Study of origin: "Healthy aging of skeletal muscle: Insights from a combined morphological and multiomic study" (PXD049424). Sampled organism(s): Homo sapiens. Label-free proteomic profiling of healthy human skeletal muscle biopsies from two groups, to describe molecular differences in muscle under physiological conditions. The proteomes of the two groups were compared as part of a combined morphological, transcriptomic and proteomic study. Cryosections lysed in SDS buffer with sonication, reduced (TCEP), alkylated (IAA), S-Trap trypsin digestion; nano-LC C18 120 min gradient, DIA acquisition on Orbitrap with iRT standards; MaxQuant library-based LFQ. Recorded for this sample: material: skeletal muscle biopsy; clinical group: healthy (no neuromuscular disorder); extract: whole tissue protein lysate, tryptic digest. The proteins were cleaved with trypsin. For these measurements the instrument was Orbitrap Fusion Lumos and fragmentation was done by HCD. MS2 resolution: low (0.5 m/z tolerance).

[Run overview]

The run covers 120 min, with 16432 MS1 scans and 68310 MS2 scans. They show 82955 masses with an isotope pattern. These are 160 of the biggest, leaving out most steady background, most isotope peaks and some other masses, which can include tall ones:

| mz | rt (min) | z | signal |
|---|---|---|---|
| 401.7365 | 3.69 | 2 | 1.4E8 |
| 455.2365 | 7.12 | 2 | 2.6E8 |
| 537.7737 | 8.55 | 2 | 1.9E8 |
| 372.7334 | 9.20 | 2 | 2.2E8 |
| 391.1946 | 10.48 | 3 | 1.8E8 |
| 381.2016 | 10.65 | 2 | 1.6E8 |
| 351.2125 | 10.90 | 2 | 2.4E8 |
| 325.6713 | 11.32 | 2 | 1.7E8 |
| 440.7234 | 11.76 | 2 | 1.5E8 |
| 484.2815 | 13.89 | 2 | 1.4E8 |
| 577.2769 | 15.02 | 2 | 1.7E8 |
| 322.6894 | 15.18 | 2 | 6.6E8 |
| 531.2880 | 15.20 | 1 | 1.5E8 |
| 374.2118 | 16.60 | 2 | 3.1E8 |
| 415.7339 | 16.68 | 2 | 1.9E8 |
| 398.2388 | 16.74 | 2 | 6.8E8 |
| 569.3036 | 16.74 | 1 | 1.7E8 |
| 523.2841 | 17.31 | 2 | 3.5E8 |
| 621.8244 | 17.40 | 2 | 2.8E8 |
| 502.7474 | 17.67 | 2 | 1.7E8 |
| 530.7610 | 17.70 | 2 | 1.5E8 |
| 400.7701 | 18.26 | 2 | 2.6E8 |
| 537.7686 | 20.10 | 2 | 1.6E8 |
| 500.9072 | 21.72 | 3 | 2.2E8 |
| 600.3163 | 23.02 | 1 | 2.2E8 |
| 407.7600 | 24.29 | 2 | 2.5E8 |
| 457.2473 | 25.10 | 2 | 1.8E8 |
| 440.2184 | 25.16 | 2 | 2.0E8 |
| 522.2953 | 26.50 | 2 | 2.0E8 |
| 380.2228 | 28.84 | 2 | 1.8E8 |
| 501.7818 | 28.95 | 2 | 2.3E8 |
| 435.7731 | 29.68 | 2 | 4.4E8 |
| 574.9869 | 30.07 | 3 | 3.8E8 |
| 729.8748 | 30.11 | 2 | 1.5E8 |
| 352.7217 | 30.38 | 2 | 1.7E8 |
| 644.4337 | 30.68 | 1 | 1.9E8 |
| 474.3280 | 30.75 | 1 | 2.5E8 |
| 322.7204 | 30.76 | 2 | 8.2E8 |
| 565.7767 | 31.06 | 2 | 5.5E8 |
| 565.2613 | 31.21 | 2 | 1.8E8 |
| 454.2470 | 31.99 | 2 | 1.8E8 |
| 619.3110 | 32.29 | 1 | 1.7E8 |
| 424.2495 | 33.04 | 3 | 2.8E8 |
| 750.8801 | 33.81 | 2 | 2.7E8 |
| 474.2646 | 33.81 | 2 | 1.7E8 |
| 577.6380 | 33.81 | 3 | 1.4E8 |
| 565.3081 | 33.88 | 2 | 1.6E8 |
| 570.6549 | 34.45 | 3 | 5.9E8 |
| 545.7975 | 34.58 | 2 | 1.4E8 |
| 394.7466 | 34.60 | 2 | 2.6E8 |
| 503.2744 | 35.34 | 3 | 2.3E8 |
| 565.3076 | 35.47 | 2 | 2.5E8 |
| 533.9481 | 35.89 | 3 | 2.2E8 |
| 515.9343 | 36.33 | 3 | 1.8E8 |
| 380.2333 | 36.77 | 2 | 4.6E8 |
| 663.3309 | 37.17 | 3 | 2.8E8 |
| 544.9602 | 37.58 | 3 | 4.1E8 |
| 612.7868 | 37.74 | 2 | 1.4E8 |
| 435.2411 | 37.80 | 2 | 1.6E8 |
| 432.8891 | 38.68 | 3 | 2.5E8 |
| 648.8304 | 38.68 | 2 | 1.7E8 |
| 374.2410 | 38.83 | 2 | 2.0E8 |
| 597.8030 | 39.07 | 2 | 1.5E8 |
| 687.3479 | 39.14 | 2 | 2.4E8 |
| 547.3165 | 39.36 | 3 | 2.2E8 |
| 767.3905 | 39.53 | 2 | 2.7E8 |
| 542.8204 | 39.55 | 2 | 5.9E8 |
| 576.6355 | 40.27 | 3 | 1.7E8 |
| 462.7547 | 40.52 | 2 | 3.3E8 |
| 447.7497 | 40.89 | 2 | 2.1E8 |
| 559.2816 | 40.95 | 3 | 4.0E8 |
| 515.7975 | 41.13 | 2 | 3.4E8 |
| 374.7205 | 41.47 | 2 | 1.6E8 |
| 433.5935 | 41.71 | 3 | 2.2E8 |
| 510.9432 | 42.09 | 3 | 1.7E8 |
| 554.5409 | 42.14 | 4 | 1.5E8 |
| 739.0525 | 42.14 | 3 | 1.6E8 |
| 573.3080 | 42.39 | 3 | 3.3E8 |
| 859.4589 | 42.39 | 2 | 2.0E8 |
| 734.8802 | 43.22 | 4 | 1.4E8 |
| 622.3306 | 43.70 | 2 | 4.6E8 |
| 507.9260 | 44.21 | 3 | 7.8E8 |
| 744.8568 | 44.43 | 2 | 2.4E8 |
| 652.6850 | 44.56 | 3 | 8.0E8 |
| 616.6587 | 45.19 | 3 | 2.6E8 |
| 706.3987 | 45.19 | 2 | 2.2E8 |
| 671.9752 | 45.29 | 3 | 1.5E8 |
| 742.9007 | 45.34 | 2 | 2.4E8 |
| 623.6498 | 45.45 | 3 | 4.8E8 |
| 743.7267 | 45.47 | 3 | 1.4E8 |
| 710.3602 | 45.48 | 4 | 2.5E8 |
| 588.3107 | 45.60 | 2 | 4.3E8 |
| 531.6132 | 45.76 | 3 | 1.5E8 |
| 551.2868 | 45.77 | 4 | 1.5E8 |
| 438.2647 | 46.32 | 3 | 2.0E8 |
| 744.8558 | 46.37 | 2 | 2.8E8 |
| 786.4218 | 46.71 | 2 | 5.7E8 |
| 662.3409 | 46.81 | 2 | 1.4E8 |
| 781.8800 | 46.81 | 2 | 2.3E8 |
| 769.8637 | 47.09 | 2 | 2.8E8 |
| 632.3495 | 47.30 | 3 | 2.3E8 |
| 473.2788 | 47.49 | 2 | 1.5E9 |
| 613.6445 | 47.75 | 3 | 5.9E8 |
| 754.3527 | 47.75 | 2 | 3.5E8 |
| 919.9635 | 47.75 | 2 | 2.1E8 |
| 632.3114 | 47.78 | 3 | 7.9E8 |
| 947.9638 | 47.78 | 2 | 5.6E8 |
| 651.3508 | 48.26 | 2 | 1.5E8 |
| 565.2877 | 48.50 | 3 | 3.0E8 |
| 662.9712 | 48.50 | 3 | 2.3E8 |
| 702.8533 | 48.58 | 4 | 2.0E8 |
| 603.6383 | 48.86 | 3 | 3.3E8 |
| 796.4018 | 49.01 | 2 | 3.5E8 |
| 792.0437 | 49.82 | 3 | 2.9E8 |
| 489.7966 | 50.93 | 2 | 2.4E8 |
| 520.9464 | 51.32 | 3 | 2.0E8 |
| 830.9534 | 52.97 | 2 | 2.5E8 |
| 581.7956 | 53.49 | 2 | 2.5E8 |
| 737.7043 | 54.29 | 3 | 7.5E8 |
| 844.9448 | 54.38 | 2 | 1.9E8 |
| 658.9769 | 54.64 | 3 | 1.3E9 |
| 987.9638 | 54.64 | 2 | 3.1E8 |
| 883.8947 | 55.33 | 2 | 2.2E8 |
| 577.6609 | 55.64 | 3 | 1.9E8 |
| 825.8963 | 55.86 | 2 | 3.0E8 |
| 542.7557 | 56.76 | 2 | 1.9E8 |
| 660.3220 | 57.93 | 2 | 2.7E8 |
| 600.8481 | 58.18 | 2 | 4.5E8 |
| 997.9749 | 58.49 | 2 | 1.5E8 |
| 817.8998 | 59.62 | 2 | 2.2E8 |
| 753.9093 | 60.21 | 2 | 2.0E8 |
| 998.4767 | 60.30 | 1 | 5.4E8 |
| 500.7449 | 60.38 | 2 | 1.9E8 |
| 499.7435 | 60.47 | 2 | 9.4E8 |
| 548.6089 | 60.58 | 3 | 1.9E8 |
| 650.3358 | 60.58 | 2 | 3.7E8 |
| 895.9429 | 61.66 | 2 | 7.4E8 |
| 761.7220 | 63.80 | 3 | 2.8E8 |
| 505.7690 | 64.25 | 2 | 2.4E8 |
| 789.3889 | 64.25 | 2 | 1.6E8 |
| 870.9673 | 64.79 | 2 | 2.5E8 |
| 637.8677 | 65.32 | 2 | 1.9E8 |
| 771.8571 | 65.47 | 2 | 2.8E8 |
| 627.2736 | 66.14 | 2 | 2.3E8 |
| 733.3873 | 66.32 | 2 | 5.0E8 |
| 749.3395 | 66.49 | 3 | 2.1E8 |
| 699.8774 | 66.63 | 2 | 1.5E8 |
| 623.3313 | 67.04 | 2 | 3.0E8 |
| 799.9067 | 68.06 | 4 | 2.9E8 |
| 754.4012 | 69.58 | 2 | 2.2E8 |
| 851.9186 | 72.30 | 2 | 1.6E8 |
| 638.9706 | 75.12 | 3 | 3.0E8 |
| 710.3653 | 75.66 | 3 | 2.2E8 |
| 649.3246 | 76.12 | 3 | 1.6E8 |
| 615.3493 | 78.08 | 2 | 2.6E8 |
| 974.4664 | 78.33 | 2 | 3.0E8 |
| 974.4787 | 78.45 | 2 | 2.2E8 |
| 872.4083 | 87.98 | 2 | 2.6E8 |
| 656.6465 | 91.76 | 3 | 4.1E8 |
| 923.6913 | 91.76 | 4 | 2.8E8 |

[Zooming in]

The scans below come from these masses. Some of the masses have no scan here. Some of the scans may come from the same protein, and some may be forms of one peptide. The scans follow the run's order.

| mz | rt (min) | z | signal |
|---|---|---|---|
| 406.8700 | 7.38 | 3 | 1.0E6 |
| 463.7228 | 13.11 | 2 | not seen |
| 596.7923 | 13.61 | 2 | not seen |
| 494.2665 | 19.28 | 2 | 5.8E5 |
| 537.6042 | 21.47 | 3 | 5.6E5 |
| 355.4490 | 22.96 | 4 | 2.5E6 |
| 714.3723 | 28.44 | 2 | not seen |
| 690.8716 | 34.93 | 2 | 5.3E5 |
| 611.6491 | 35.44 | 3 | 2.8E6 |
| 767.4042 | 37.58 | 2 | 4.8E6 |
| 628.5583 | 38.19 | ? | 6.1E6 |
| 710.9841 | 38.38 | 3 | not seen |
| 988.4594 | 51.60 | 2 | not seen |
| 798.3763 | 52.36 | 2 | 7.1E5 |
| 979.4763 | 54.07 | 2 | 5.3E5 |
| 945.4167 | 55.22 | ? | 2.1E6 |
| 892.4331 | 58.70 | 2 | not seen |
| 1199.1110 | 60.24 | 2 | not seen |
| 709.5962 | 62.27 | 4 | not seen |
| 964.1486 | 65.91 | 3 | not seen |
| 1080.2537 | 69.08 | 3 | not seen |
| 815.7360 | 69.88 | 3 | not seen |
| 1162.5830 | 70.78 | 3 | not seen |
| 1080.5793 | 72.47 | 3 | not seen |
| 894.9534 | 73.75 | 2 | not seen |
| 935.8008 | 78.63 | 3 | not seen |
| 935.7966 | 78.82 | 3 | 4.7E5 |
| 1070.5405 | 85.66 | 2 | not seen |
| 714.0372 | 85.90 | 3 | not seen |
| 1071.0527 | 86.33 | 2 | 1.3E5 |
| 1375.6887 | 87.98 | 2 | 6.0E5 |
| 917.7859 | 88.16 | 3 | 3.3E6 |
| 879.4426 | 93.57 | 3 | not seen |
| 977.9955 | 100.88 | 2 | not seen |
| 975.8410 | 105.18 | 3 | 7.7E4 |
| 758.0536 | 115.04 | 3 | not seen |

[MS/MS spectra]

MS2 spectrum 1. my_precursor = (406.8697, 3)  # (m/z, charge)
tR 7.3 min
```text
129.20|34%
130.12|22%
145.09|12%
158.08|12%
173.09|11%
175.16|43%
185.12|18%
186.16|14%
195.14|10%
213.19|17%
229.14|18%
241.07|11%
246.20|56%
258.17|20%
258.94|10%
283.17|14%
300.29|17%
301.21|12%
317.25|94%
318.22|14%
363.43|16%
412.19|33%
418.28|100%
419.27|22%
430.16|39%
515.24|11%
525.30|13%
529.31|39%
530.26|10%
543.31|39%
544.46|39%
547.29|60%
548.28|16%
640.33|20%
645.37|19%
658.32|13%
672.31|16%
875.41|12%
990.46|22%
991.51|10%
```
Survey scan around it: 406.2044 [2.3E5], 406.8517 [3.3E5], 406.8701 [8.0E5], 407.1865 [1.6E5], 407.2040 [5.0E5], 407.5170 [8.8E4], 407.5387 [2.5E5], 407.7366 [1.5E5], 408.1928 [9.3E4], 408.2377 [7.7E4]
Candidate: DGKELEETAAR
Confidence: 0.99
Protein: Titin (TTN, Q8WZ42)
Ion assignments:
  175.16 y1
  246.20 y2
  317.25 y3
  418.28 y4
  547.29 y5
  173.09 b2
  430.16 b4
  543.31 b5
  672.31 b6
  158.08 y1-NH3
  229.14 y2-NH3
  300.29 y3-NH3
  658.32 y6-H2O
  283.17 b3-H2O
  412.19 b4-H2O
  525.30 b5-H2O
  145.09 a2
  419.27 y4 iso1
  548.28 y5 iso1

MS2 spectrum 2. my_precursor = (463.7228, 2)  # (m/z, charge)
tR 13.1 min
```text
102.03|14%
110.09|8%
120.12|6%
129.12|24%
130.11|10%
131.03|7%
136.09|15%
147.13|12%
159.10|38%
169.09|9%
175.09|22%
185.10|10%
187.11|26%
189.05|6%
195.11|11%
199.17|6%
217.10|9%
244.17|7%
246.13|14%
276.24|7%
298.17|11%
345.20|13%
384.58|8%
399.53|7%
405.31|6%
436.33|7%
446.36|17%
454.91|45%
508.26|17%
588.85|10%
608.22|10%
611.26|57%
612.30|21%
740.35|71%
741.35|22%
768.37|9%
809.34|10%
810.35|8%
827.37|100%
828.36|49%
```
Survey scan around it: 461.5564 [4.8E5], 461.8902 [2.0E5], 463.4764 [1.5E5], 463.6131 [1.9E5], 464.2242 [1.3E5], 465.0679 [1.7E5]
Candidate: VSECYVAR
Confidence: 0.90
Protein: Titin (TTN, Q8WZ42)
Ion assignments:
  175.09 y1
  246.13 y2
  345.20 y3
  508.26 y4
  611.26 y5
  740.35 y6
  827.37 y7
  187.11 b2
  809.34 y7-H2O
  405.31 y7-H2O++
  169.09 b2-H2O
  298.17 b3-H2O
  159.10 a2
  454.91 precursor-H2O++
  136.09 immonium Y
  612.30 y5 iso1
  741.35 y6 iso1
  828.36 y7 iso1

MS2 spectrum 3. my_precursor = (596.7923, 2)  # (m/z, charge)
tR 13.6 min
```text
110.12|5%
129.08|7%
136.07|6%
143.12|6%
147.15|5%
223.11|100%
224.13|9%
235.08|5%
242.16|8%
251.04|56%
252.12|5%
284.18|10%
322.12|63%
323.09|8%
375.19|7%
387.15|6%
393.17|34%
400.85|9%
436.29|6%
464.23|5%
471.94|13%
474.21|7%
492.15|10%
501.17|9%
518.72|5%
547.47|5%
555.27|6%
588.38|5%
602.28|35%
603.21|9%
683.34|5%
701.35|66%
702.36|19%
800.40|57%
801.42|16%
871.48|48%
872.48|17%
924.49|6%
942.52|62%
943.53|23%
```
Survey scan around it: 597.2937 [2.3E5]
Candidate: SYAAVVTNCHK
Confidence: 0.90
Protein: Titin (TTN, Q8WZ42)
Ion assignments:
  147.15 y1
  284.18 y2
  387.15 y3
  501.17 y4
  602.28 y5
  701.35 y6
  800.40 y7
  400.85 y7++
  871.48 y8
  436.29 y8++
  942.52 y9
  471.94 y9++
  251.04 b2
  322.12 b3
  393.17 b4
  492.15 b5
  129.08 y1-H2O
  683.34 y6-H2O
  924.49 y9-H2O
  375.19 b4-H2O
  474.21 b5-H2O
  223.11 a2
  464.23 a5
  110.12 immonium H
  136.07 immonium Y
  603.21 y5 iso1
  702.36 y6 iso1
  801.42 y7 iso1
  872.48 y8 iso1
  943.53 y9 iso1

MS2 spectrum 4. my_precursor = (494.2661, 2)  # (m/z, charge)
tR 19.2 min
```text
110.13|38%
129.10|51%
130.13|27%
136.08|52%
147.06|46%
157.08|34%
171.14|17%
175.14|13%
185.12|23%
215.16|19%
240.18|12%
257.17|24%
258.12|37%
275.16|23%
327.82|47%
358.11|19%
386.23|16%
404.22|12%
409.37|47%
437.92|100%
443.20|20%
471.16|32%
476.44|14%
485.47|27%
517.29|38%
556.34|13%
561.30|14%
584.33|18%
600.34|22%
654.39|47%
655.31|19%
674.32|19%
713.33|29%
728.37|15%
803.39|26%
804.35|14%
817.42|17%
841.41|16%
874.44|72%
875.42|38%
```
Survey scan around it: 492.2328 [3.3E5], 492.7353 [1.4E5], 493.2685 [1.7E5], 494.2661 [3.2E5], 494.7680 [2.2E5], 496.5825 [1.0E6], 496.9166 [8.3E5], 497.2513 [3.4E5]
Candidate: IGYHLEQK
Confidence: 0.99
Protein: Titin (TTN, Q8WZ42)
Ion assignments:
  147.06 y1
  275.16 y2
  404.22 y3
  517.29 y4
  654.39 y5
  327.82 y5++
  817.42 y6
  409.37 y6++
  874.44 y7
  437.92 y7++
  171.14 b2
  471.16 b4
  584.33 b5
  713.33 b6
  841.41 b7
  129.10 y1-H2O
  257.17 y2-H2O
  258.12 y2-NH3
  386.23 y3-H2O
  443.20 a4
  556.34 a5
  485.47 precursor-H2O++
  110.13 immonium H
  136.08 immonium Y
  655.31 y5 iso1
  875.42 y7 iso1

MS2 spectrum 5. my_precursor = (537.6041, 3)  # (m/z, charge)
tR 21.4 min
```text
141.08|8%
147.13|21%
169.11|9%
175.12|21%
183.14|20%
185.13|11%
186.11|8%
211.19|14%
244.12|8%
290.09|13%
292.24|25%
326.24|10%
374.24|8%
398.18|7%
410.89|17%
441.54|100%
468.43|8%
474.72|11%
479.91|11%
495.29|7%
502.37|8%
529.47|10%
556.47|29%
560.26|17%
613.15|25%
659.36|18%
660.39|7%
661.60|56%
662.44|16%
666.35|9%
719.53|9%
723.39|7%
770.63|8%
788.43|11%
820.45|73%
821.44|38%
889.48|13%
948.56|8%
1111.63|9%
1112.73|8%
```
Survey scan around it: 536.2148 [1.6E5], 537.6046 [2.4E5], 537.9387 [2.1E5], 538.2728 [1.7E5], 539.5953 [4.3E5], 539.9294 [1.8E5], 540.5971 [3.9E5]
Candidate: ACDPIYKPGPPNNPK
Confidence: 0.90
Protein: Titin (TTN, Q8WZ42)
Ion assignments:
  147.13 y1
  244.12 y2
  666.35 y6
  723.39 y7
  820.45 y8
  410.89 y8++
  948.56 y9
  474.72 y9++
  1111.63 y10
  556.47 y10++
  613.15 y11++
  661.60 y12++
  441.54 y12+++
  479.91 y13+++
  770.63 y14++
  175.12 b2
  290.09 b3
  821.44 y8 iso1
  1112.73 y10 iso1

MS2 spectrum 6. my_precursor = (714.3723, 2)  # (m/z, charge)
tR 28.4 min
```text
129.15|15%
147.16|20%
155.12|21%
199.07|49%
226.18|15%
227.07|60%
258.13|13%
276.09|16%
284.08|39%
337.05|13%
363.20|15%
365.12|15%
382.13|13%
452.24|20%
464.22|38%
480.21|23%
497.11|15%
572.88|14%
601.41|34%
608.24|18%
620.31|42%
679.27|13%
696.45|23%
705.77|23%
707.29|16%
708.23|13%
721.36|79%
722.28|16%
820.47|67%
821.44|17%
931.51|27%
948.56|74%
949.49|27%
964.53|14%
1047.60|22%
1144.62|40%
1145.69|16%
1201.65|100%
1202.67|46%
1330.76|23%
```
Candidate: PEGPVQVTGVTSEK
Confidence: 0.99
Protein: Titin (TTN, Q8WZ42)
Ion assignments:
  147.16 y1
  276.09 y2
  464.22 y4
  620.31 y6
  721.36 y7
  820.47 y8
  948.56 y9
  1047.60 y10
  1144.62 y11
  572.88 y11++
  1201.65 y12
  601.41 y12++
  1330.76 y13
  227.07 b2
  284.08 b3
  480.21 b5
  608.24 b6
  707.29 b7
  964.53 b10
  129.15 y1-H2O
  258.13 y2-H2O
  931.51 y9-NH3
  199.07 a2
  452.24 a5
  363.20 y3 or b4-H2O
  722.28 y7 iso1
  821.44 y8 iso1
  949.49 y9 iso1
  1145.69 y11 iso1
  1202.67 y12 iso1

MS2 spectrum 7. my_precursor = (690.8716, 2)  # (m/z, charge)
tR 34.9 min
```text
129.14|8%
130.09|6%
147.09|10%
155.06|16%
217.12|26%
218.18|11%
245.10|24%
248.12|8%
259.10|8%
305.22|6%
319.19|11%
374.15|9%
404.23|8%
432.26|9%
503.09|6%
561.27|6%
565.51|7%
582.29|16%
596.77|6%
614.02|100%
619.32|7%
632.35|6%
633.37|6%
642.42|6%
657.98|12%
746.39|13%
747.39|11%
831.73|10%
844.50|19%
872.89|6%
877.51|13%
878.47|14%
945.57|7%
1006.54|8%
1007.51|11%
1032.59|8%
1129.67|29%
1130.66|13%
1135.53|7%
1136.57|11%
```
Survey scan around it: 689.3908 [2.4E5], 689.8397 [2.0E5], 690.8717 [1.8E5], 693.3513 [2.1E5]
Candidate: PGPPSTPEVSAITK
Confidence: 0.99
Protein: Titin (TTN, Q8WZ42)
Ion assignments:
  147.09 y1
  248.12 y2
  432.26 y4
  747.39 y7
  374.15 y7++
  844.50 y8
  945.57 y9
  1032.59 y10
  1129.67 y11
  565.51 y11++
  614.02 y12++
  642.42 y13++
  155.06 b2
  129.14 y1-H2O
  633.37 y13-H2O++
  1130.66 y11 iso1

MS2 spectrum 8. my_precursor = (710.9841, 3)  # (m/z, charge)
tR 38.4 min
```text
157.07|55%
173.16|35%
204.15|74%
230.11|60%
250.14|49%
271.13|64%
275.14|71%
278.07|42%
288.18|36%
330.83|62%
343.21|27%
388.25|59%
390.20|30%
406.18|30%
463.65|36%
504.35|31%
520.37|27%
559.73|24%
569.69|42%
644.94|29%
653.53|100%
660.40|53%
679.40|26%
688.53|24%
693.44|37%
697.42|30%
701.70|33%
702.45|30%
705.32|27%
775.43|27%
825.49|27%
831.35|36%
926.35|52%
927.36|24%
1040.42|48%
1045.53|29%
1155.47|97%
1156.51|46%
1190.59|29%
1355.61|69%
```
Candidate: GVNYTQLSIDNC[+47.9847]DRNDAGK
Confidence: 0.40
Protein: Titin (TTN, Q8WZ42), if the peptide is right
Ion assignments:
  204.15 y2
  275.14 y3
  390.20 y4
  504.35 y5
  660.40 y6
  330.83 y6++
  775.43 y7
  388.25 y7++
  926.35 y8
  463.65 y8++
  1040.42 y9
  1155.47 y10
  1355.61 y12
  157.07 b2
  271.13 b3
  406.18 a4
  705.32 precursor-H2O+++
  927.36 y8 iso1
  1156.51 y10 iso1

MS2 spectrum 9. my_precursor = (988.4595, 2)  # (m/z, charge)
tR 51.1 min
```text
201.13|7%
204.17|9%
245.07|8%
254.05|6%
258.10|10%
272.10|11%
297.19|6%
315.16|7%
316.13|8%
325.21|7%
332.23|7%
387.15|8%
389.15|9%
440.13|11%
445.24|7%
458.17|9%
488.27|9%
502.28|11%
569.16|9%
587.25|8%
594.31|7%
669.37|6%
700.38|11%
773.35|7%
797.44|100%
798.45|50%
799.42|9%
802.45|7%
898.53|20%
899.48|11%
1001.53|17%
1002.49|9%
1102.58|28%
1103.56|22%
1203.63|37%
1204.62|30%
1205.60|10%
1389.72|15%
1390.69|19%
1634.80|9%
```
Candidate: EAAADEWTTCTPPTGLQGK
Confidence: 0.90
Protein: Titin (TTN, Q8WZ42)
Ion assignments:
  204.17 y2
  332.23 y3
  445.24 y4
  502.28 y5
  700.38 y7
  797.44 y8
  898.53 y9
  1001.53 y10
  1102.58 y11
  1203.63 y12
  1389.72 y13
  201.13 b2
  272.10 b3
  458.17 b5
  587.25 b6
  773.35 b7
  254.05 b3-H2O
  325.21 b4-H2O
  440.13 b5-H2O
  569.16 b6-H2O
  798.45 y8 iso1
  899.48 y9 iso1
  1002.49 y10 iso1
  1103.56 y11 iso1
  1204.62 y12 iso1

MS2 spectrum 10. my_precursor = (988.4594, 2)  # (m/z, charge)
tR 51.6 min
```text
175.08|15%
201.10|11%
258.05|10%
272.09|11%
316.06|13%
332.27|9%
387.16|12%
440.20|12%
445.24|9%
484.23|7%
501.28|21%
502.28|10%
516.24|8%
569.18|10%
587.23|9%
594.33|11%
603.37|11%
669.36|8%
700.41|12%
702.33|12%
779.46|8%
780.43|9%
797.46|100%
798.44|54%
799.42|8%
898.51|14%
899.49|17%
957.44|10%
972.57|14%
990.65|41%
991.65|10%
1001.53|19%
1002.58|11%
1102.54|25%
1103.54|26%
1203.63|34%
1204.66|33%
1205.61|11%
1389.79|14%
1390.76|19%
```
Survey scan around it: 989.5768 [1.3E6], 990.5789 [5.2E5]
The same precursor as scan 9. The peaks in common include that scan's y5, y7, y8, y9, y10, y11, y12 and y13.
Candidate: EAAADEWTTCTPPTGLQGK
Confidence: 0.90
Protein: Titin (TTN, Q8WZ42)
Ion assignments:
  332.27 y3
  445.24 y4
  502.28 y5
  603.37 y6
  700.41 y7
  797.46 y8
  898.51 y9
  1001.53 y10
  501.28 y10++
  1102.54 y11
  1203.63 y12
  1389.79 y13
  201.10 b2
  272.09 b3
  587.23 b6
  484.23 y5-H2O
  779.46 y8-H2O
  780.43 y8-NH3
  440.20 b5-H2O
  569.18 b6-H2O
  957.44 b9-H2O
  798.44 y8 iso1
  1002.58 y10 iso1

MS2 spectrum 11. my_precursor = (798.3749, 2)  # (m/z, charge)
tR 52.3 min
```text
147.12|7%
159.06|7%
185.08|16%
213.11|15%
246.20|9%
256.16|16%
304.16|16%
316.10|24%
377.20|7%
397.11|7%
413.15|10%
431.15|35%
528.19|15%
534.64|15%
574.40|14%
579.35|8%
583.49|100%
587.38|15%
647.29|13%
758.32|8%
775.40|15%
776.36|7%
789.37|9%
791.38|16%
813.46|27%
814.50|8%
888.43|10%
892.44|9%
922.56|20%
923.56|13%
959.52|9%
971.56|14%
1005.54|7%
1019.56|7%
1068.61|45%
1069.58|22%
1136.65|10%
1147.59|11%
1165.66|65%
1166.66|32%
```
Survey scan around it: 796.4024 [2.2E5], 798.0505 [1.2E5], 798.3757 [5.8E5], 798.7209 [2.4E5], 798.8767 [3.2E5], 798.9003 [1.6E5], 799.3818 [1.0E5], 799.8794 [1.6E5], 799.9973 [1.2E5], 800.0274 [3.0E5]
Candidate: DPCDPPGTPEPIMVK
Confidence: 0.90
Protein: Titin (TTN, Q8WZ42)
Ion assignments:
  147.12 y1
  246.20 y2
  377.20 y3
  587.38 y5
  813.46 y7
  971.56 y9
  1068.61 y10
  1165.66 y11
  583.49 y11++
  213.11 b2
  316.10 b3
  431.15 b4
  528.19 b5
  1147.59 y11-H2O
  574.40 y11-H2O++
  413.15 b4-H2O
  185.08 a2
  789.37 precursor-H2O++
  814.50 y7 iso1
  1069.58 y10 iso1
  1166.66 y11 iso1

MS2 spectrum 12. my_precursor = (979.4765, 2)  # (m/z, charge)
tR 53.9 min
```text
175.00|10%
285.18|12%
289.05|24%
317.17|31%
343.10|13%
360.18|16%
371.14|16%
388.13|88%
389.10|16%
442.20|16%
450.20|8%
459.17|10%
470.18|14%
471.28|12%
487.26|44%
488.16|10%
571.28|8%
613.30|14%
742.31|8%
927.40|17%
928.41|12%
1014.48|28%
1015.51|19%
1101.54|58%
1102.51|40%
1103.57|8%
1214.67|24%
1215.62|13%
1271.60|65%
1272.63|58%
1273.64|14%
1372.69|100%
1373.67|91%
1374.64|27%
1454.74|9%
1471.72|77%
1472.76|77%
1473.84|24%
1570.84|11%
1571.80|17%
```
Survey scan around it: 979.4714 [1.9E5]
Candidate: VCNAVVTGLSSGQEYQFR
Confidence: 0.90
Protein: Titin (TTN, Q8WZ42)
Ion assignments:
  450.20 y3
  613.30 y4
  742.31 y5
  927.40 y7
  1014.48 y8
  1101.54 y9
  1214.67 y10
  1271.60 y11
  1372.69 y12
  1471.72 y13
  1570.84 y14
  317.17 b3
  388.13 b4
  487.26 b5
  1454.74 y13-NH3
  371.14 b4-NH3
  470.18 b5-NH3
  289.05 a3
  360.18 a4
  459.17 a5
  175.00 y1 or a2
  389.10 b4 iso1
  488.16 b5 iso1
  928.41 y7 iso1
  1015.51 y8 iso1
  1102.51 y9 iso1
  1215.62 y10 iso1
  1272.63 y11 iso1
  1373.67 y12 iso1
  1472.76 y13 iso1

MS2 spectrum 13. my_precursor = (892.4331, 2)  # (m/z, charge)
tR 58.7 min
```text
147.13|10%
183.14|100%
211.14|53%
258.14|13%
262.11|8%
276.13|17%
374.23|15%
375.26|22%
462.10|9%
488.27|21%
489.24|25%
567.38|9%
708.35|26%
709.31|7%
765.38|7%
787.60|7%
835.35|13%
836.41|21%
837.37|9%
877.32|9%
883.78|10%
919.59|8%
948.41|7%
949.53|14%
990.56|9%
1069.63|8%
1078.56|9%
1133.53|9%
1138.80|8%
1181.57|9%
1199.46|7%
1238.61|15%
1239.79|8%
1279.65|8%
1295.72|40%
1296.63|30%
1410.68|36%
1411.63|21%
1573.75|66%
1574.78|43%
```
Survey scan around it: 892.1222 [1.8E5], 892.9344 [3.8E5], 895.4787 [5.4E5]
Candidate: PIYDGGCEIQGYIVEK
Confidence: 0.90
Protein: Titin (TTN, Q8WZ42)
Ion assignments:
  147.13 y1
  276.13 y2
  375.26 y3
  488.27 y4
  708.35 y6
  836.41 y7
  949.53 y8
  1078.56 y9
  1181.57 y10
  1238.61 y11
  1295.72 y12
  1410.68 y13
  1573.75 y14
  787.60 y14++
  211.14 b2
  374.23 b3
  489.24 b4
  835.35 b8
  948.41 b9
  1133.53 b11
  258.14 y2-H2O
  1279.65 b12-NH3
  183.14 a2
  709.31 y6 iso1
  837.37 y7 iso1
  1239.79 y11 iso1
  1411.63 y13 iso1
  1574.78 y14 iso1

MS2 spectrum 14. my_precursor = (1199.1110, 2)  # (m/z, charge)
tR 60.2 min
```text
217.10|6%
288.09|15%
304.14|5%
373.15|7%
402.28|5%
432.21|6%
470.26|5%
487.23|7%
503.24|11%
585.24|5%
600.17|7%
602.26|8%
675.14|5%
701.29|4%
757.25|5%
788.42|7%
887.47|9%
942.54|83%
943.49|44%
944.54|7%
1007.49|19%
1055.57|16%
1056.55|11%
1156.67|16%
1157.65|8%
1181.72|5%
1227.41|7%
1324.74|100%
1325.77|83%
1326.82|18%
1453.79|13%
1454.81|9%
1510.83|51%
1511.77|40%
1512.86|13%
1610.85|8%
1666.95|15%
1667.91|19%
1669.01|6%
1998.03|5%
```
Candidate: ICAINSEGVGEPATLPGSVVAQER
Confidence: 0.90
Protein: Titin (TTN, Q8WZ42)
Ion assignments:
  304.14 y2
  432.21 y3
  503.24 y4
  701.29 y6
  942.54 y9
  1055.57 y10
  1156.67 y11
  1324.74 y13
  1453.79 y14
  1510.83 y15
  1666.95 y17
  217.10 b2
  288.09 b3
  887.47 b9
  373.15 a4
  487.23 a5
  943.49 y9 iso1
  1157.65 y11 iso1
  1325.77 y13 iso1
  1454.81 y14 iso1
  1511.77 y15 iso1

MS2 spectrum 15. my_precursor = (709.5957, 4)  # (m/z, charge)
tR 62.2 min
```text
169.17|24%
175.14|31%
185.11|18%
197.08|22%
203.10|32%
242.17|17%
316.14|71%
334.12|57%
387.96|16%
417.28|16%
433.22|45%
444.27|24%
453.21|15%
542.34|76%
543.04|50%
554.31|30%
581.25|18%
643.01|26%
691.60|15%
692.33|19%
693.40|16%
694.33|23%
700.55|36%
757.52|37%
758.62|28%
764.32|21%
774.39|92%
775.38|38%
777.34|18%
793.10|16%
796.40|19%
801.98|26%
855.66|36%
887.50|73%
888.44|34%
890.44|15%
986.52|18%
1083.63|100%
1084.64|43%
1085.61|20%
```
Candidate: DSMVIQWHEPVNN[Deamidated]GGSPVIGYHLER
Confidence: 0.90
Protein: Titin (TTN, Q8WZ42)
Ion assignments:
  175.14 y1
  417.28 y3
  554.31 y4
  774.39 y6
  387.96 y6++
  887.50 y7
  444.27 y7++
  986.52 y8
  1083.63 y9
  542.34 y9++
  643.01 y12++
  700.55 y13++
  757.52 y14++
  855.66 y16++
  764.32 y20+++
  801.98 y21+++
  203.10 b2
  334.12 b3
  433.22 b4
  691.60 y13-H2O++
  185.11 b2-H2O
  316.14 b3-H2O
  775.38 y6 iso1
  888.44 y7 iso1
  1084.64 y9 iso1

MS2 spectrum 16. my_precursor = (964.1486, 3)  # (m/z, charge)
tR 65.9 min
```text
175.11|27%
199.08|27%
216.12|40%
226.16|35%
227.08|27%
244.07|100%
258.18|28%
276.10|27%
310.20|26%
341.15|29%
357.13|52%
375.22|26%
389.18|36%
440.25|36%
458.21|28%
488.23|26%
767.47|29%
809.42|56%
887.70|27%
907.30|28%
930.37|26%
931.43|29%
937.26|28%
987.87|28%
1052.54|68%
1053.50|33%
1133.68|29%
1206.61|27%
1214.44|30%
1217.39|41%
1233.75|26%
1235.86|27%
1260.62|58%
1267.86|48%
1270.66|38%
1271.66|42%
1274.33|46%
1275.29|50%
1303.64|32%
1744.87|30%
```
Candidate: NEITLQW[Dioxidation]TKPVYDGGSM[Oxidation]ITGYIVEK
Confidence: 0.30
Next best: NEITLQW[Dioxidation]TKP[Oxidation]VYDGGSMITGYIVEK 0.05
The peaks do not settle the modification site.
Protein: Titin (TTN, Q8WZ42), if the peptide is right
Ion assignments, assuming the first:
  276.10 y2
  375.22 y3
  488.23 y4
  809.42 y7
  1270.66 y12
  1744.87 y16
  937.26 y17++
  987.87 y18++
  1217.39 y21++
  1267.86 y22++
  244.07 b2
  357.13 b3
  458.21 b4
  258.18 y2-H2O
  1052.54 y9-NH3
  226.16 b2-H2O
  440.25 b4-H2O
  216.12 a2
  1053.50 y9-NH3 iso1

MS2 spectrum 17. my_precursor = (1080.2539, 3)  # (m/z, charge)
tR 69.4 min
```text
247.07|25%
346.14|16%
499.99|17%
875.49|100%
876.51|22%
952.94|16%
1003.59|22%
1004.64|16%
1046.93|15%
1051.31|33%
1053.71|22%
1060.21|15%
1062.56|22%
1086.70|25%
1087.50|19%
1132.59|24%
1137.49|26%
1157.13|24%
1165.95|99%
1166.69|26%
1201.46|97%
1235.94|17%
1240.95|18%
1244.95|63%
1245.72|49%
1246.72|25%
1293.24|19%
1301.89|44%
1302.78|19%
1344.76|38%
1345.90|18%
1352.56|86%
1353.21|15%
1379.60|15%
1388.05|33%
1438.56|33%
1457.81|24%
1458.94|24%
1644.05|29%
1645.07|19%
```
Candidate: YTVTATNSAGTATENLSVIVLEKPGPPVGPVR
Confidence: 0.99
Protein: Titin (TTN, Q8WZ42)
Ion assignments:
  875.49 y9
  1003.59 y10
  1132.59 y11
  1245.72 y12
  1344.76 y13
  1457.81 y14
  1644.05 y16
  1051.31 y20++
  1086.70 y21++
  1137.49 y22++
  1165.95 y23++
  1201.46 y24++
  1244.95 y25++
  1301.89 y26++
  1352.56 y27++
  1388.05 y28++
  1438.56 y29++
  247.07 b2-H2O
  346.14 b3-H2O
  1157.13 y23-NH3++ or y23-H2O++
  876.51 y9 iso1
  1004.64 y10 iso1
  1246.72 y12 iso1
  1345.90 y13 iso1
  1458.94 y14 iso1
  1645.07 y16 iso1

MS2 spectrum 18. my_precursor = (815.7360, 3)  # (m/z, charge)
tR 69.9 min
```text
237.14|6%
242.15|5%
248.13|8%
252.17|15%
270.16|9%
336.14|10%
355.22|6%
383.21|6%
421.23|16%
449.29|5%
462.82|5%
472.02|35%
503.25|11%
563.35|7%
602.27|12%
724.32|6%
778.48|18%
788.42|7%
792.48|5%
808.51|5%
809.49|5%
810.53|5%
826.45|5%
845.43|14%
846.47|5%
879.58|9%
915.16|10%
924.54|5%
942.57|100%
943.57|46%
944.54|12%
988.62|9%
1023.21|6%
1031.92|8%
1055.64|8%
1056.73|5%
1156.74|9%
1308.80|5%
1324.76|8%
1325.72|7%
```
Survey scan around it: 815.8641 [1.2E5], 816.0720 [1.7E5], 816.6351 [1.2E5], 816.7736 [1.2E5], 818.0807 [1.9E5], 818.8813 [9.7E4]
Candidate: IC[+47.9847]AINSEGVGEPATLPGSVVAQER
Confidence: 0.35
Protein: Titin (TTN, Q8WZ42), if the peptide is right
Ion assignments:
  503.25 y4
  252.17 y4++
  602.27 y5
  788.42 y7
  845.43 y8
  942.57 y9
  472.02 y9++
  1156.74 y11
  1324.76 y13
  336.14 b3
  449.29 b4
  563.35 b5
  924.54 y9-H2O
  248.13 b2-NH3
  237.14 a2
  421.23 a4
  846.47 y8 iso1
  943.57 y9 iso1
  1325.72 y13 iso1

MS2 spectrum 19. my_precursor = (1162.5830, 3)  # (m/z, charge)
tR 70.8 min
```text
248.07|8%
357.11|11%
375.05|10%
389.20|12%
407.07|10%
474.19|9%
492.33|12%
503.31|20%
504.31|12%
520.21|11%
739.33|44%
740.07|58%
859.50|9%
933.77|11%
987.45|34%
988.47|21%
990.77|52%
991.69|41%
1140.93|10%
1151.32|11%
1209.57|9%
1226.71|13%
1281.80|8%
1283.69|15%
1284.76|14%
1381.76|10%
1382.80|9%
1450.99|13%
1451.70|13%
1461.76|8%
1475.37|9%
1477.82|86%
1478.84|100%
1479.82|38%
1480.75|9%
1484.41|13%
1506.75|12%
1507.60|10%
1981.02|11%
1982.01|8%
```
Candidate: YGIGEPLESGPVTAC[+31.9898]NPYKPPGPPSTPEVSAITK
Confidence: 0.35
Protein: Titin (TTN, Q8WZ42), if the peptide is right
Ion assignments:
  248.07 y2
  1226.71 y12
  1283.69 y13
  1477.82 y15
  739.33 y15++
  933.77 y18++
  990.77 y19++
  520.21 b5
  1506.75 b15
  1484.41 b29++
  1209.57 y12-NH3
  492.33 a5
  859.50 b8 or b17++
  1475.37 b29-H2O++ or y29-NH3++
  1284.76 y13 iso1
  1507.60 b15 iso1

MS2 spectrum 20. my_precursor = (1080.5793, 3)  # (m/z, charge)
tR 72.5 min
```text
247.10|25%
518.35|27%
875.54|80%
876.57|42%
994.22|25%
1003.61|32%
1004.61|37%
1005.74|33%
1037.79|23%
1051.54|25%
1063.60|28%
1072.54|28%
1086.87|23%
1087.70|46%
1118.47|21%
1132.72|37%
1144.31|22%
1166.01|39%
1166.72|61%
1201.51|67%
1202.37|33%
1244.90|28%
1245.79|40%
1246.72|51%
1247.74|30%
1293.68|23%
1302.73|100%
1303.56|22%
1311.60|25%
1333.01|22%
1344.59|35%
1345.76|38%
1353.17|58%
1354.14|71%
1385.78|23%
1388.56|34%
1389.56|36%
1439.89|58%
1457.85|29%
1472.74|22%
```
Relative to scan 17, this peptide measures about 0.98 Da heavier. The peaks in common include that scan's y11, y12, y14, y20++, y21++, y23++, y24++ and y25++.
Candidate: YTVTATNSAGTATEN[Deamidated]LSVIVLEKPGPPVGPVR
Confidence: 0.70
Next best: YTVTATN[Deamidated]SAGTATENLSVIVLEKPGPPVGPVR 0.05
The peaks do not settle the modification site.
Protein: Titin (TTN, Q8WZ42), if the peptide is right
Ion assignments, assuming the first:
  875.54 y9
  1003.61 y10
  1132.72 y11
  1245.79 y12
  1457.85 y14
  1051.54 y20++
  1086.87 y21++
  1166.01 y23++
  1201.51 y24++
  1244.90 y25++
  1353.17 y27++
  1388.56 y28++
  1439.89 y14-H2O
  247.10 b2-H2O
  518.35 b5-H2O
  1293.68 y26-NH3++ or y26-H2O++
  876.57 y9 iso1

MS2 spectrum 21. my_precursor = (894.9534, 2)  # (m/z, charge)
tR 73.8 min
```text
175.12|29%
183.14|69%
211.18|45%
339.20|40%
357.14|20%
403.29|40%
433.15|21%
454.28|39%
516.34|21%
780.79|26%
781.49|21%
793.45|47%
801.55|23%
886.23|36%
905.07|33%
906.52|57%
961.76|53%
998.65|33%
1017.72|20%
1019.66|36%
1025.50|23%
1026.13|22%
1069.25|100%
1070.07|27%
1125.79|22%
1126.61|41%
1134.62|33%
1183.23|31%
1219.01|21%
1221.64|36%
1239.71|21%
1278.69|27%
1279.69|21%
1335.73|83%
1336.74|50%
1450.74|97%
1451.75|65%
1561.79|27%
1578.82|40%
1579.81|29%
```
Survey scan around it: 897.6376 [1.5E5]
Candidate: PLQDGGSDIINYIVER
Confidence: 0.90
Protein: Titin (TTN, Q8WZ42)
Ion assignments:
  175.12 y1
  403.29 y3
  516.34 y4
  793.45 y6
  906.52 y7
  1019.66 y8
  1134.62 y9
  1221.64 y10
  1278.69 y11
  1335.73 y12
  1450.74 y13
  1578.82 y14
  211.18 b2
  339.20 b3
  454.28 b4
  1561.79 y14-NH3
  183.14 a2
  886.23 precursor-H2O++
  1279.69 y11 iso1
  1336.74 y12 iso1
  1451.75 y13 iso1
  1579.81 y14 iso1

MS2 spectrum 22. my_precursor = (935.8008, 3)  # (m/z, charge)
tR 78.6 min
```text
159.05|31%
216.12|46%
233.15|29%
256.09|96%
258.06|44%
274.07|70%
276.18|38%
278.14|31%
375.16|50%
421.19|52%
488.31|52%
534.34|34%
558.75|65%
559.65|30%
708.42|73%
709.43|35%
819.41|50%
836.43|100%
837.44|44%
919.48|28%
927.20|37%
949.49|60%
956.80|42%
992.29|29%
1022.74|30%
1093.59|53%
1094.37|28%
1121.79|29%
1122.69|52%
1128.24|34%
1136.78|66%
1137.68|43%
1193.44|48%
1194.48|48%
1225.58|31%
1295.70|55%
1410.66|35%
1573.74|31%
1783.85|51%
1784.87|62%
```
Relative to scan 13, this peptide measures about 1021.53 Da heavier. Recurring here: scan 13's y3, y4, y6, y7, y8, y12, y13 and y14.
Candidate: SSVFLSWSKPIYDGGCEIQGYIVEK
Confidence: 0.90
Protein: Titin (TTN, Q8WZ42)
Ion assignments:
  276.18 y2
  375.16 y3
  488.31 y4
  708.42 y6
  836.43 y7
  949.49 y8
  1295.70 y12
  1410.66 y13
  1573.74 y14
  1783.85 y16
  956.80 y17++
  1136.78 y20++
  1193.44 y21++
  274.07 b3
  421.19 b4
  534.34 b5
  819.41 y7-NH3
  256.09 b3-H2O
  159.05 immonium W
  709.43 y6 iso1
  837.44 y7 iso1
  1784.87 y16 iso1

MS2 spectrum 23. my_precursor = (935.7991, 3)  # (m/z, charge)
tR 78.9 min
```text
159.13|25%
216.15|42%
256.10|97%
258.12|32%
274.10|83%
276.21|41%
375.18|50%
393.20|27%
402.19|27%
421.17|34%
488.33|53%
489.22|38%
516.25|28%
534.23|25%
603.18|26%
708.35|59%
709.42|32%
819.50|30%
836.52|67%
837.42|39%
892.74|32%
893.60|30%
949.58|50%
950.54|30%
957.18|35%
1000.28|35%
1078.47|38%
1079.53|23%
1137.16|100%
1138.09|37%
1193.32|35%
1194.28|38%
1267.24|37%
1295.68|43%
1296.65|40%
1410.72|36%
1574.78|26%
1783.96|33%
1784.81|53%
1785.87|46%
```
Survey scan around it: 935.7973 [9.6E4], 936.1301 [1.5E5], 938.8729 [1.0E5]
Same precursor as scan 22 and at about the same time. Shared peaks include that scan's y4, y6, y7, y8, y12, y13, y16 and y21++.
Candidate: SSVFLSWSKPIYDGGCEIQGYIVEK
Confidence: 0.90
Protein: Titin (TTN, Q8WZ42)
Ion assignments:
  276.21 y2
  375.18 y3
  488.33 y4
  708.35 y6
  836.52 y7
  949.58 y8
  1295.68 y12
  1410.72 y13
  1783.96 y16
  892.74 y16++
  1000.28 y18++
  1193.32 y21++
  274.10 b3
  421.17 b4
  534.23 b5
  256.10 b3-H2O
  516.25 b5-H2O
  393.20 a4
  1078.47 y9 or b20++
  159.13 immonium W
  709.42 y6 iso1
  837.42 y7 iso1
  950.54 y8 iso1
  1296.65 y12 iso1

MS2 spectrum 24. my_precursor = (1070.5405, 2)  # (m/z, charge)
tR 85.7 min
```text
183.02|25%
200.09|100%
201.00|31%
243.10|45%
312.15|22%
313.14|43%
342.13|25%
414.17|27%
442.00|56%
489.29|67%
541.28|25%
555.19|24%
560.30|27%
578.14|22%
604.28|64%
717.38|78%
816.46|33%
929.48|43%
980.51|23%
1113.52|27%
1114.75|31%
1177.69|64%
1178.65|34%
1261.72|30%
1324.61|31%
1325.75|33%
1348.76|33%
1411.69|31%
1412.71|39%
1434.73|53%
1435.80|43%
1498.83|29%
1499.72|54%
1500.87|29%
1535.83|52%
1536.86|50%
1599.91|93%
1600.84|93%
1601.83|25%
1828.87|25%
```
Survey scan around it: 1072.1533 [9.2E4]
Candidate: AQIEVTSSFTM[Oxidation]LVIDNVTR
Confidence: 0.90
Protein: Titin (TTN, Q8WZ42)
Ion assignments:
  489.29 y4
  604.28 y5
  717.38 y6
  816.46 y7
  929.48 y8
  1177.69 y10
  1411.69 y12
  1498.83 y13
  1599.91 y14
  200.09 b2
  313.14 b3
  541.28 b5
  183.02 b2-NH3
  414.17 a4
  1324.61 y11 or b12
  1178.65 y10 iso1
  1600.84 y14 iso1

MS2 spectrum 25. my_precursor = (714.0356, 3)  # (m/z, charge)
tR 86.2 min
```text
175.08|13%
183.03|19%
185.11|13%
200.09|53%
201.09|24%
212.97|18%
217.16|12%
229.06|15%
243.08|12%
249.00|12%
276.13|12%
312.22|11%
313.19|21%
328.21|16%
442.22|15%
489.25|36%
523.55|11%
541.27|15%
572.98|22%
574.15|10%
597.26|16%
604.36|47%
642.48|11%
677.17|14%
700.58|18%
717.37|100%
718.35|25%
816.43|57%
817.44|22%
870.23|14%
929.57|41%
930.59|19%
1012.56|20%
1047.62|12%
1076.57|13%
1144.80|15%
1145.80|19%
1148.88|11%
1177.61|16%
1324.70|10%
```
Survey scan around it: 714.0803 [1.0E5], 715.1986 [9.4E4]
The same neutral mass as scan 24, in a different charge state. Recurring here: scan 24's b2, b3, b5, y4, y5, y6, y8 and y10.
Candidate: AQIEVTSSFTM[Oxidation]LVIDNVTR
Confidence: 0.99
Protein: Titin (TTN, Q8WZ42)
Ion assignments:
  175.08 y1
  276.13 y2
  489.25 y4
  604.36 y5
  717.37 y6
  929.57 y8
  1076.57 y9
  1177.61 y10
  200.09 b2
  313.19 b3
  442.22 b4
  541.27 b5
  642.48 b6
  183.03 b2-NH3
  597.26 b11-H2O++
  816.43 y7 or b8
  1324.70 y11 or b12
  718.35 y6 iso1
  930.59 y8 iso1

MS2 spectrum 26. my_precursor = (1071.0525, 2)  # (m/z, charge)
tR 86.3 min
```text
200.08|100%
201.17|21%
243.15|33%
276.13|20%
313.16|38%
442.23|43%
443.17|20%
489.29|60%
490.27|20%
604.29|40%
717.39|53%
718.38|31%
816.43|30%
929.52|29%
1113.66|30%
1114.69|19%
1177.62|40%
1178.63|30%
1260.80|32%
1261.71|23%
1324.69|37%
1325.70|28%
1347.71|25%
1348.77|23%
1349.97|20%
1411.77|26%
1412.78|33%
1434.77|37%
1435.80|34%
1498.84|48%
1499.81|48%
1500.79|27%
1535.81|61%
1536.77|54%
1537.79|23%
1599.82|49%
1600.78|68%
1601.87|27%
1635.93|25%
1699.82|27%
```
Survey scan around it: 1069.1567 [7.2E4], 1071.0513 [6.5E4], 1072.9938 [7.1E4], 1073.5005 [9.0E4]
Candidate: AQIEVTSSFTM[Oxidation]LVIDNVTR at M+1
Confidence: 0.99
Protein: Titin (TTN, Q8WZ42)
Ion assignments:
  276.13 y2
  489.29 y4
  604.29 y5
  717.39 y6
  929.52 y8
  1177.62 y10
  1324.69 y11
  1411.77 y12
  1498.84 y13
  1599.82 y14
  200.08 b2
  313.16 b3
  442.23 b4
  816.43 y7 or b8
  490.27 y4 iso1
  718.38 y6 iso1
  1178.63 y10 iso1
  1325.70 y11 iso1
  1499.81 y13 iso1

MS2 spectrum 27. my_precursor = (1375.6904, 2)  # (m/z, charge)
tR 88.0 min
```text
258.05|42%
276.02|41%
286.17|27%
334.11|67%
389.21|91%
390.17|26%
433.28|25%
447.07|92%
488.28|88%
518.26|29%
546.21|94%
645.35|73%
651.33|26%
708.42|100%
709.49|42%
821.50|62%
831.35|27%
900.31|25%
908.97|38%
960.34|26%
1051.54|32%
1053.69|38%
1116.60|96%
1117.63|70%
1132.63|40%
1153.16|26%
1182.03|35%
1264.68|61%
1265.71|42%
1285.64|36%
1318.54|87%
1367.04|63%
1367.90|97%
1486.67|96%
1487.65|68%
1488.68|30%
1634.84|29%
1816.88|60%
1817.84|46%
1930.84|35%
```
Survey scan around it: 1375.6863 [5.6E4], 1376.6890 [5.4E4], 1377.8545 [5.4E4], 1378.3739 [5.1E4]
Candidate: DSMIVVWERPASDGGSEILGYVLEK
Confidence: 0.99
Protein: Titin (TTN, Q8WZ42)
Ion assignments:
  276.02 y2
  389.21 y3
  488.28 y4
  651.33 y5
  708.42 y6
  821.50 y7
  1264.68 y12
  1634.84 y16
  1053.69 y19++
  1318.54 y24++
  334.11 b3
  447.07 b4
  546.21 b5
  645.35 b6
  831.35 b7
  1116.60 b9
  1486.67 b13
  1816.88 b17
  908.97 b17++
  518.26 a5
  900.31 b17-NH3++ or b17-H2O++
  960.34 b8 or y18++
  1367.04 precursor-H2O++
  390.17 y3 iso1
  709.49 y6 iso1
  1117.63 b9 iso1
  1265.71 y12 iso1
  1487.65 b13 iso1
  1817.84 b17 iso1

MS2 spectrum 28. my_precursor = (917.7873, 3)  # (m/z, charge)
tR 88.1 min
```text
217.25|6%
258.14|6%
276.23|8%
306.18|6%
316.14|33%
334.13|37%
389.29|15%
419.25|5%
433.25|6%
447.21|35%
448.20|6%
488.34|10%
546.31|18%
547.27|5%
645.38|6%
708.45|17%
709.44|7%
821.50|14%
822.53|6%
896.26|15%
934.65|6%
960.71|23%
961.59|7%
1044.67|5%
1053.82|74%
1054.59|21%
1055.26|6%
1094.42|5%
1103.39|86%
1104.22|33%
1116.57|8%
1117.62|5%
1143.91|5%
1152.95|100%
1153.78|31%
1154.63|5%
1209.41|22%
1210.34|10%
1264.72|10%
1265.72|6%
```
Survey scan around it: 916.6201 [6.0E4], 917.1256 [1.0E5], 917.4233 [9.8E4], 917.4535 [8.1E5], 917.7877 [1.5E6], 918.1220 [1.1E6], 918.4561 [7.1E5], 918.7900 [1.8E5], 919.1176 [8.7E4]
Candidate: none found

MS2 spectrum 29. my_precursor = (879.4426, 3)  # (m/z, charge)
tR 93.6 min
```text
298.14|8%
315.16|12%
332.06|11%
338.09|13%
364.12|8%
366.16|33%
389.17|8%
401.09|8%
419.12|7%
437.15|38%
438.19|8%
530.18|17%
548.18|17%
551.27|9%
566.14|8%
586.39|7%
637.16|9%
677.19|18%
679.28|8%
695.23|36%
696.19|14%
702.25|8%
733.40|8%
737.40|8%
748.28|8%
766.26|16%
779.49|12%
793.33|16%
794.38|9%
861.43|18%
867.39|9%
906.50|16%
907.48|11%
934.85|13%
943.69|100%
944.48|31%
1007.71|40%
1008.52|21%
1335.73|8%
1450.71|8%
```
Candidate: C[+47.9847]TLAWKPPLQDGGSDIINYIVER
Confidence: 0.35
Protein: Titin (TTN, Q8WZ42), if the peptide is right
Ion assignments:
  679.28 y5
  793.33 y6
  906.50 y7
  1335.73 y12
  1450.71 y13
  943.69 y17++
  1007.71 y18++
  366.16 b3
  437.15 b4
  530.18 b9++
  419.12 b4-H2O
  733.40 b6-H2O
  338.09 a3
  438.19 b4 iso1
  794.38 y6 iso1
  907.48 y7 iso1

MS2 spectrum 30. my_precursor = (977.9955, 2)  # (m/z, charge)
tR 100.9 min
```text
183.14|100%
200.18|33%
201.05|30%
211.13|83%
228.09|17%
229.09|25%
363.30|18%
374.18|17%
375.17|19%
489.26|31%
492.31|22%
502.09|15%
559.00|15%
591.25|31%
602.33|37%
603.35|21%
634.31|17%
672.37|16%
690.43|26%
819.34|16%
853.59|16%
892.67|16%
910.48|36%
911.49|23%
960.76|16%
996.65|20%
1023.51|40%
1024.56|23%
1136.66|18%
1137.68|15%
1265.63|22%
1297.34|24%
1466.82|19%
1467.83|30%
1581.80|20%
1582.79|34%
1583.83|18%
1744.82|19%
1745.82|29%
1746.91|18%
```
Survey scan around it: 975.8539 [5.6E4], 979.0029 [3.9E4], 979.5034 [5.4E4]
Candidate: PIYDGGSEILGYVVEICK
Confidence: 0.90
Protein: Titin (TTN, Q8WZ42)
Ion assignments:
  363.30 y3
  492.31 y4
  591.25 y5
  853.59 y7
  910.48 y8
  1023.51 y9
  1136.66 y10
  1466.82 y14
  1581.80 y15
  1744.82 y16
  211.13 b2
  374.18 b3
  489.26 b4
  819.34 b8
  183.14 a2
  672.37 b7-H2O or y6-H2O
  690.43 y6 or b7
  1265.63 b12 or y11
  911.49 y8 iso1
  1024.56 y9 iso1
  1137.68 y10 iso1

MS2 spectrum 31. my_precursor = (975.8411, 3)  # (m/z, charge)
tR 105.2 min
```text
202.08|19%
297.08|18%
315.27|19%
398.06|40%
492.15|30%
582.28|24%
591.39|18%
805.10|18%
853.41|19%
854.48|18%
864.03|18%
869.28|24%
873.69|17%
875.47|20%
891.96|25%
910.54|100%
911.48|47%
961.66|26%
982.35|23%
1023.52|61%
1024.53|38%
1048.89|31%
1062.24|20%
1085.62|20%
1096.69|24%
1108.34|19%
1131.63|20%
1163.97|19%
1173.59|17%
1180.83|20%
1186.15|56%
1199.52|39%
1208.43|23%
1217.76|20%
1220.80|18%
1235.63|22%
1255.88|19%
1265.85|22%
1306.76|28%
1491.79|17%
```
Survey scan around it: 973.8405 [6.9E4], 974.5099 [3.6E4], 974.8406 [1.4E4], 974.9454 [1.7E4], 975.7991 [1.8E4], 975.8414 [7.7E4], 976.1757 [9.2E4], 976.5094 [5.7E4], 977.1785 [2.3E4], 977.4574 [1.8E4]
Relative to scan 30, this peptide measures about 970.53 Da heavier. The peaks in common include that scan's y4, y5, y7, y8 and y9.
Candidate: NSITLAWGKPIYDGGSEILGYVVEICK
Confidence: 0.90
Protein: Titin (TTN, Q8WZ42)
Ion assignments:
  492.15 y4
  591.39 y5
  853.41 y7
  910.54 y8
  1023.52 y9
  1265.85 y11
  1163.97 y21++
  1199.52 y22++
  1255.88 y23++
  202.08 b2
  315.27 b3
  1217.76 b23++
  864.03 y16-H2O++
  297.08 b3-H2O
  582.28 b6-H2O
  911.48 y8 iso1
  1024.53 y9 iso1

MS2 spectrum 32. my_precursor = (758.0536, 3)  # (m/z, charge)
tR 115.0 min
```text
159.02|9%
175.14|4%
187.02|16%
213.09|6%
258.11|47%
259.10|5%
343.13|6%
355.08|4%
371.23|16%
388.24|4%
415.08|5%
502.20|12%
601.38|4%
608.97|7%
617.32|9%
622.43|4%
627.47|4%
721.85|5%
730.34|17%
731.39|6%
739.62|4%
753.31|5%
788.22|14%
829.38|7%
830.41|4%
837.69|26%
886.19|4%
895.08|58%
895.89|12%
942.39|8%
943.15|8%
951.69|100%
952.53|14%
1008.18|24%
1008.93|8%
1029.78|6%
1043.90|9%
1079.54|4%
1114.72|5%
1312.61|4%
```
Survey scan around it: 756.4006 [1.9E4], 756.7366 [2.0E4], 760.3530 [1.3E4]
Candidate: no reliable match

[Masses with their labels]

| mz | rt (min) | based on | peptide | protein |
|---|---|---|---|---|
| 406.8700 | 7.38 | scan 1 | DGKELEETAAR | TTN |
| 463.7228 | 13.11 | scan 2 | VSECYVAR | TTN |
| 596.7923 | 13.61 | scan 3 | SYAAVVTNCHK | TTN |
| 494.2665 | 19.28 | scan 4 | IGYHLEQK | TTN |
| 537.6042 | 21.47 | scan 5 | ACDPIYKPGPPNNPK | TTN |
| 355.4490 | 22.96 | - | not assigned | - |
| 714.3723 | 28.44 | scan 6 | PEGPVQVTGVTSEK | TTN |
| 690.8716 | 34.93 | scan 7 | PGPPSTPEVSAITK | TTN |
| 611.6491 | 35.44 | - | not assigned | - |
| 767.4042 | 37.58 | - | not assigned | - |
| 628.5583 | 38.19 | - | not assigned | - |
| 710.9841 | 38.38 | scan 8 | GVNYTQLSIDNC[+47.9847]DRNDAGK (only a guess) | TTN, if the peptide is right |
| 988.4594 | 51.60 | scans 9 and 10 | EAAADEWTTCTPPTGLQGK | TTN |
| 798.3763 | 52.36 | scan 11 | DPCDPPGTPEPIMVK | TTN |
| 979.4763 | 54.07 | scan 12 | VCNAVVTGLSSGQEYQFR | TTN |
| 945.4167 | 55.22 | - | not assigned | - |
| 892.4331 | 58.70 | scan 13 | PIYDGGCEIQGYIVEK | TTN |
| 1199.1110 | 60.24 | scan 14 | ICAINSEGVGEPATLPGSVVAQER | TTN |
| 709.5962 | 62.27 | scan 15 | DSMVIQWHEPVNN[Deamidated]GGSPVIGYHLER | TTN |
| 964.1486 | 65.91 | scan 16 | NEITLQW[Dioxidation]TKPVYDGGSM[Oxidation]ITGYIVEK (only a guess) | TTN, if the peptide is right |
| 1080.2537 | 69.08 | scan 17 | YTVTATNSAGTATENLSVIVLEKPGPPVGPVR | TTN |
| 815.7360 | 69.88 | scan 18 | IC[+47.9847]AINSEGVGEPATLPGSVVAQER (only a guess) | TTN, if the peptide is right |
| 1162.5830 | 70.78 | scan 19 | YGIGEPLESGPVTAC[+31.9898]NPYKPPGPPSTPEVSAITK (only a guess) | TTN, if the peptide is right |
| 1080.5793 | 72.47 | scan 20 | YTVTATNSAGTATEN[Deamidated]LSVIVLEKPGPPVGPVR (uncertain) | TTN, if the peptide is right |
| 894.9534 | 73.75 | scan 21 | PLQDGGSDIINYIVER | TTN |
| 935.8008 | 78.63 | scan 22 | SSVFLSWSKPIYDGGCEIQGYIVEK | TTN |
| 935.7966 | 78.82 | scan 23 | SSVFLSWSKPIYDGGCEIQGYIVEK | TTN |
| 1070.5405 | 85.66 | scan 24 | AQIEVTSSFTM[Oxidation]LVIDNVTR | TTN |
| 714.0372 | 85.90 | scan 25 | AQIEVTSSFTM[Oxidation]LVIDNVTR | TTN |
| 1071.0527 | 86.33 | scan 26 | AQIEVTSSFTM[Oxidation]LVIDNVTR at M+1 | TTN |
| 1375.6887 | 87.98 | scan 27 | DSMIVVWERPASDGGSEILGYVLEK | TTN |
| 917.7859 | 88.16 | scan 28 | not assigned | - |
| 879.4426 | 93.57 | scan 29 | C[+47.9847]TLAWKPPLQDGGSDIINYIVER (only a guess) | TTN, if the peptide is right |
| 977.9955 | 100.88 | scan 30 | PIYDGGSEILGYVVEICK | TTN |
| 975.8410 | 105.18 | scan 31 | NSITLAWGKPIYDGGSEILGYVVEICK | TTN |
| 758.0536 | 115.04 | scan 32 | not assigned | - |

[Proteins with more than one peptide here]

- Scans 1, 2, 3, 4, 5, 6, 7, 9, 10, 11, 12, 13, 14, 15, 17, 21, 22, 23, 24, 25, 26, 27, 30 and 31: 20 peptides of Titin (TTN, Q8WZ42). These scans cover residues 23356-23363, 23588-23603, 23678-23702, 23758-23772, 23779-23803, 24006-24016, 24364-24388, 24446-24460, 24649-24662, 24861-24887, 25194-25211, 25309-25340, 25464-25471, 25671-25681, 25829-25842, 25970-25988, 26005-26028 and 26079-26097 of its 34350 residues. Scans 8, 16, 18, 19, 20 and 29 may belong here too.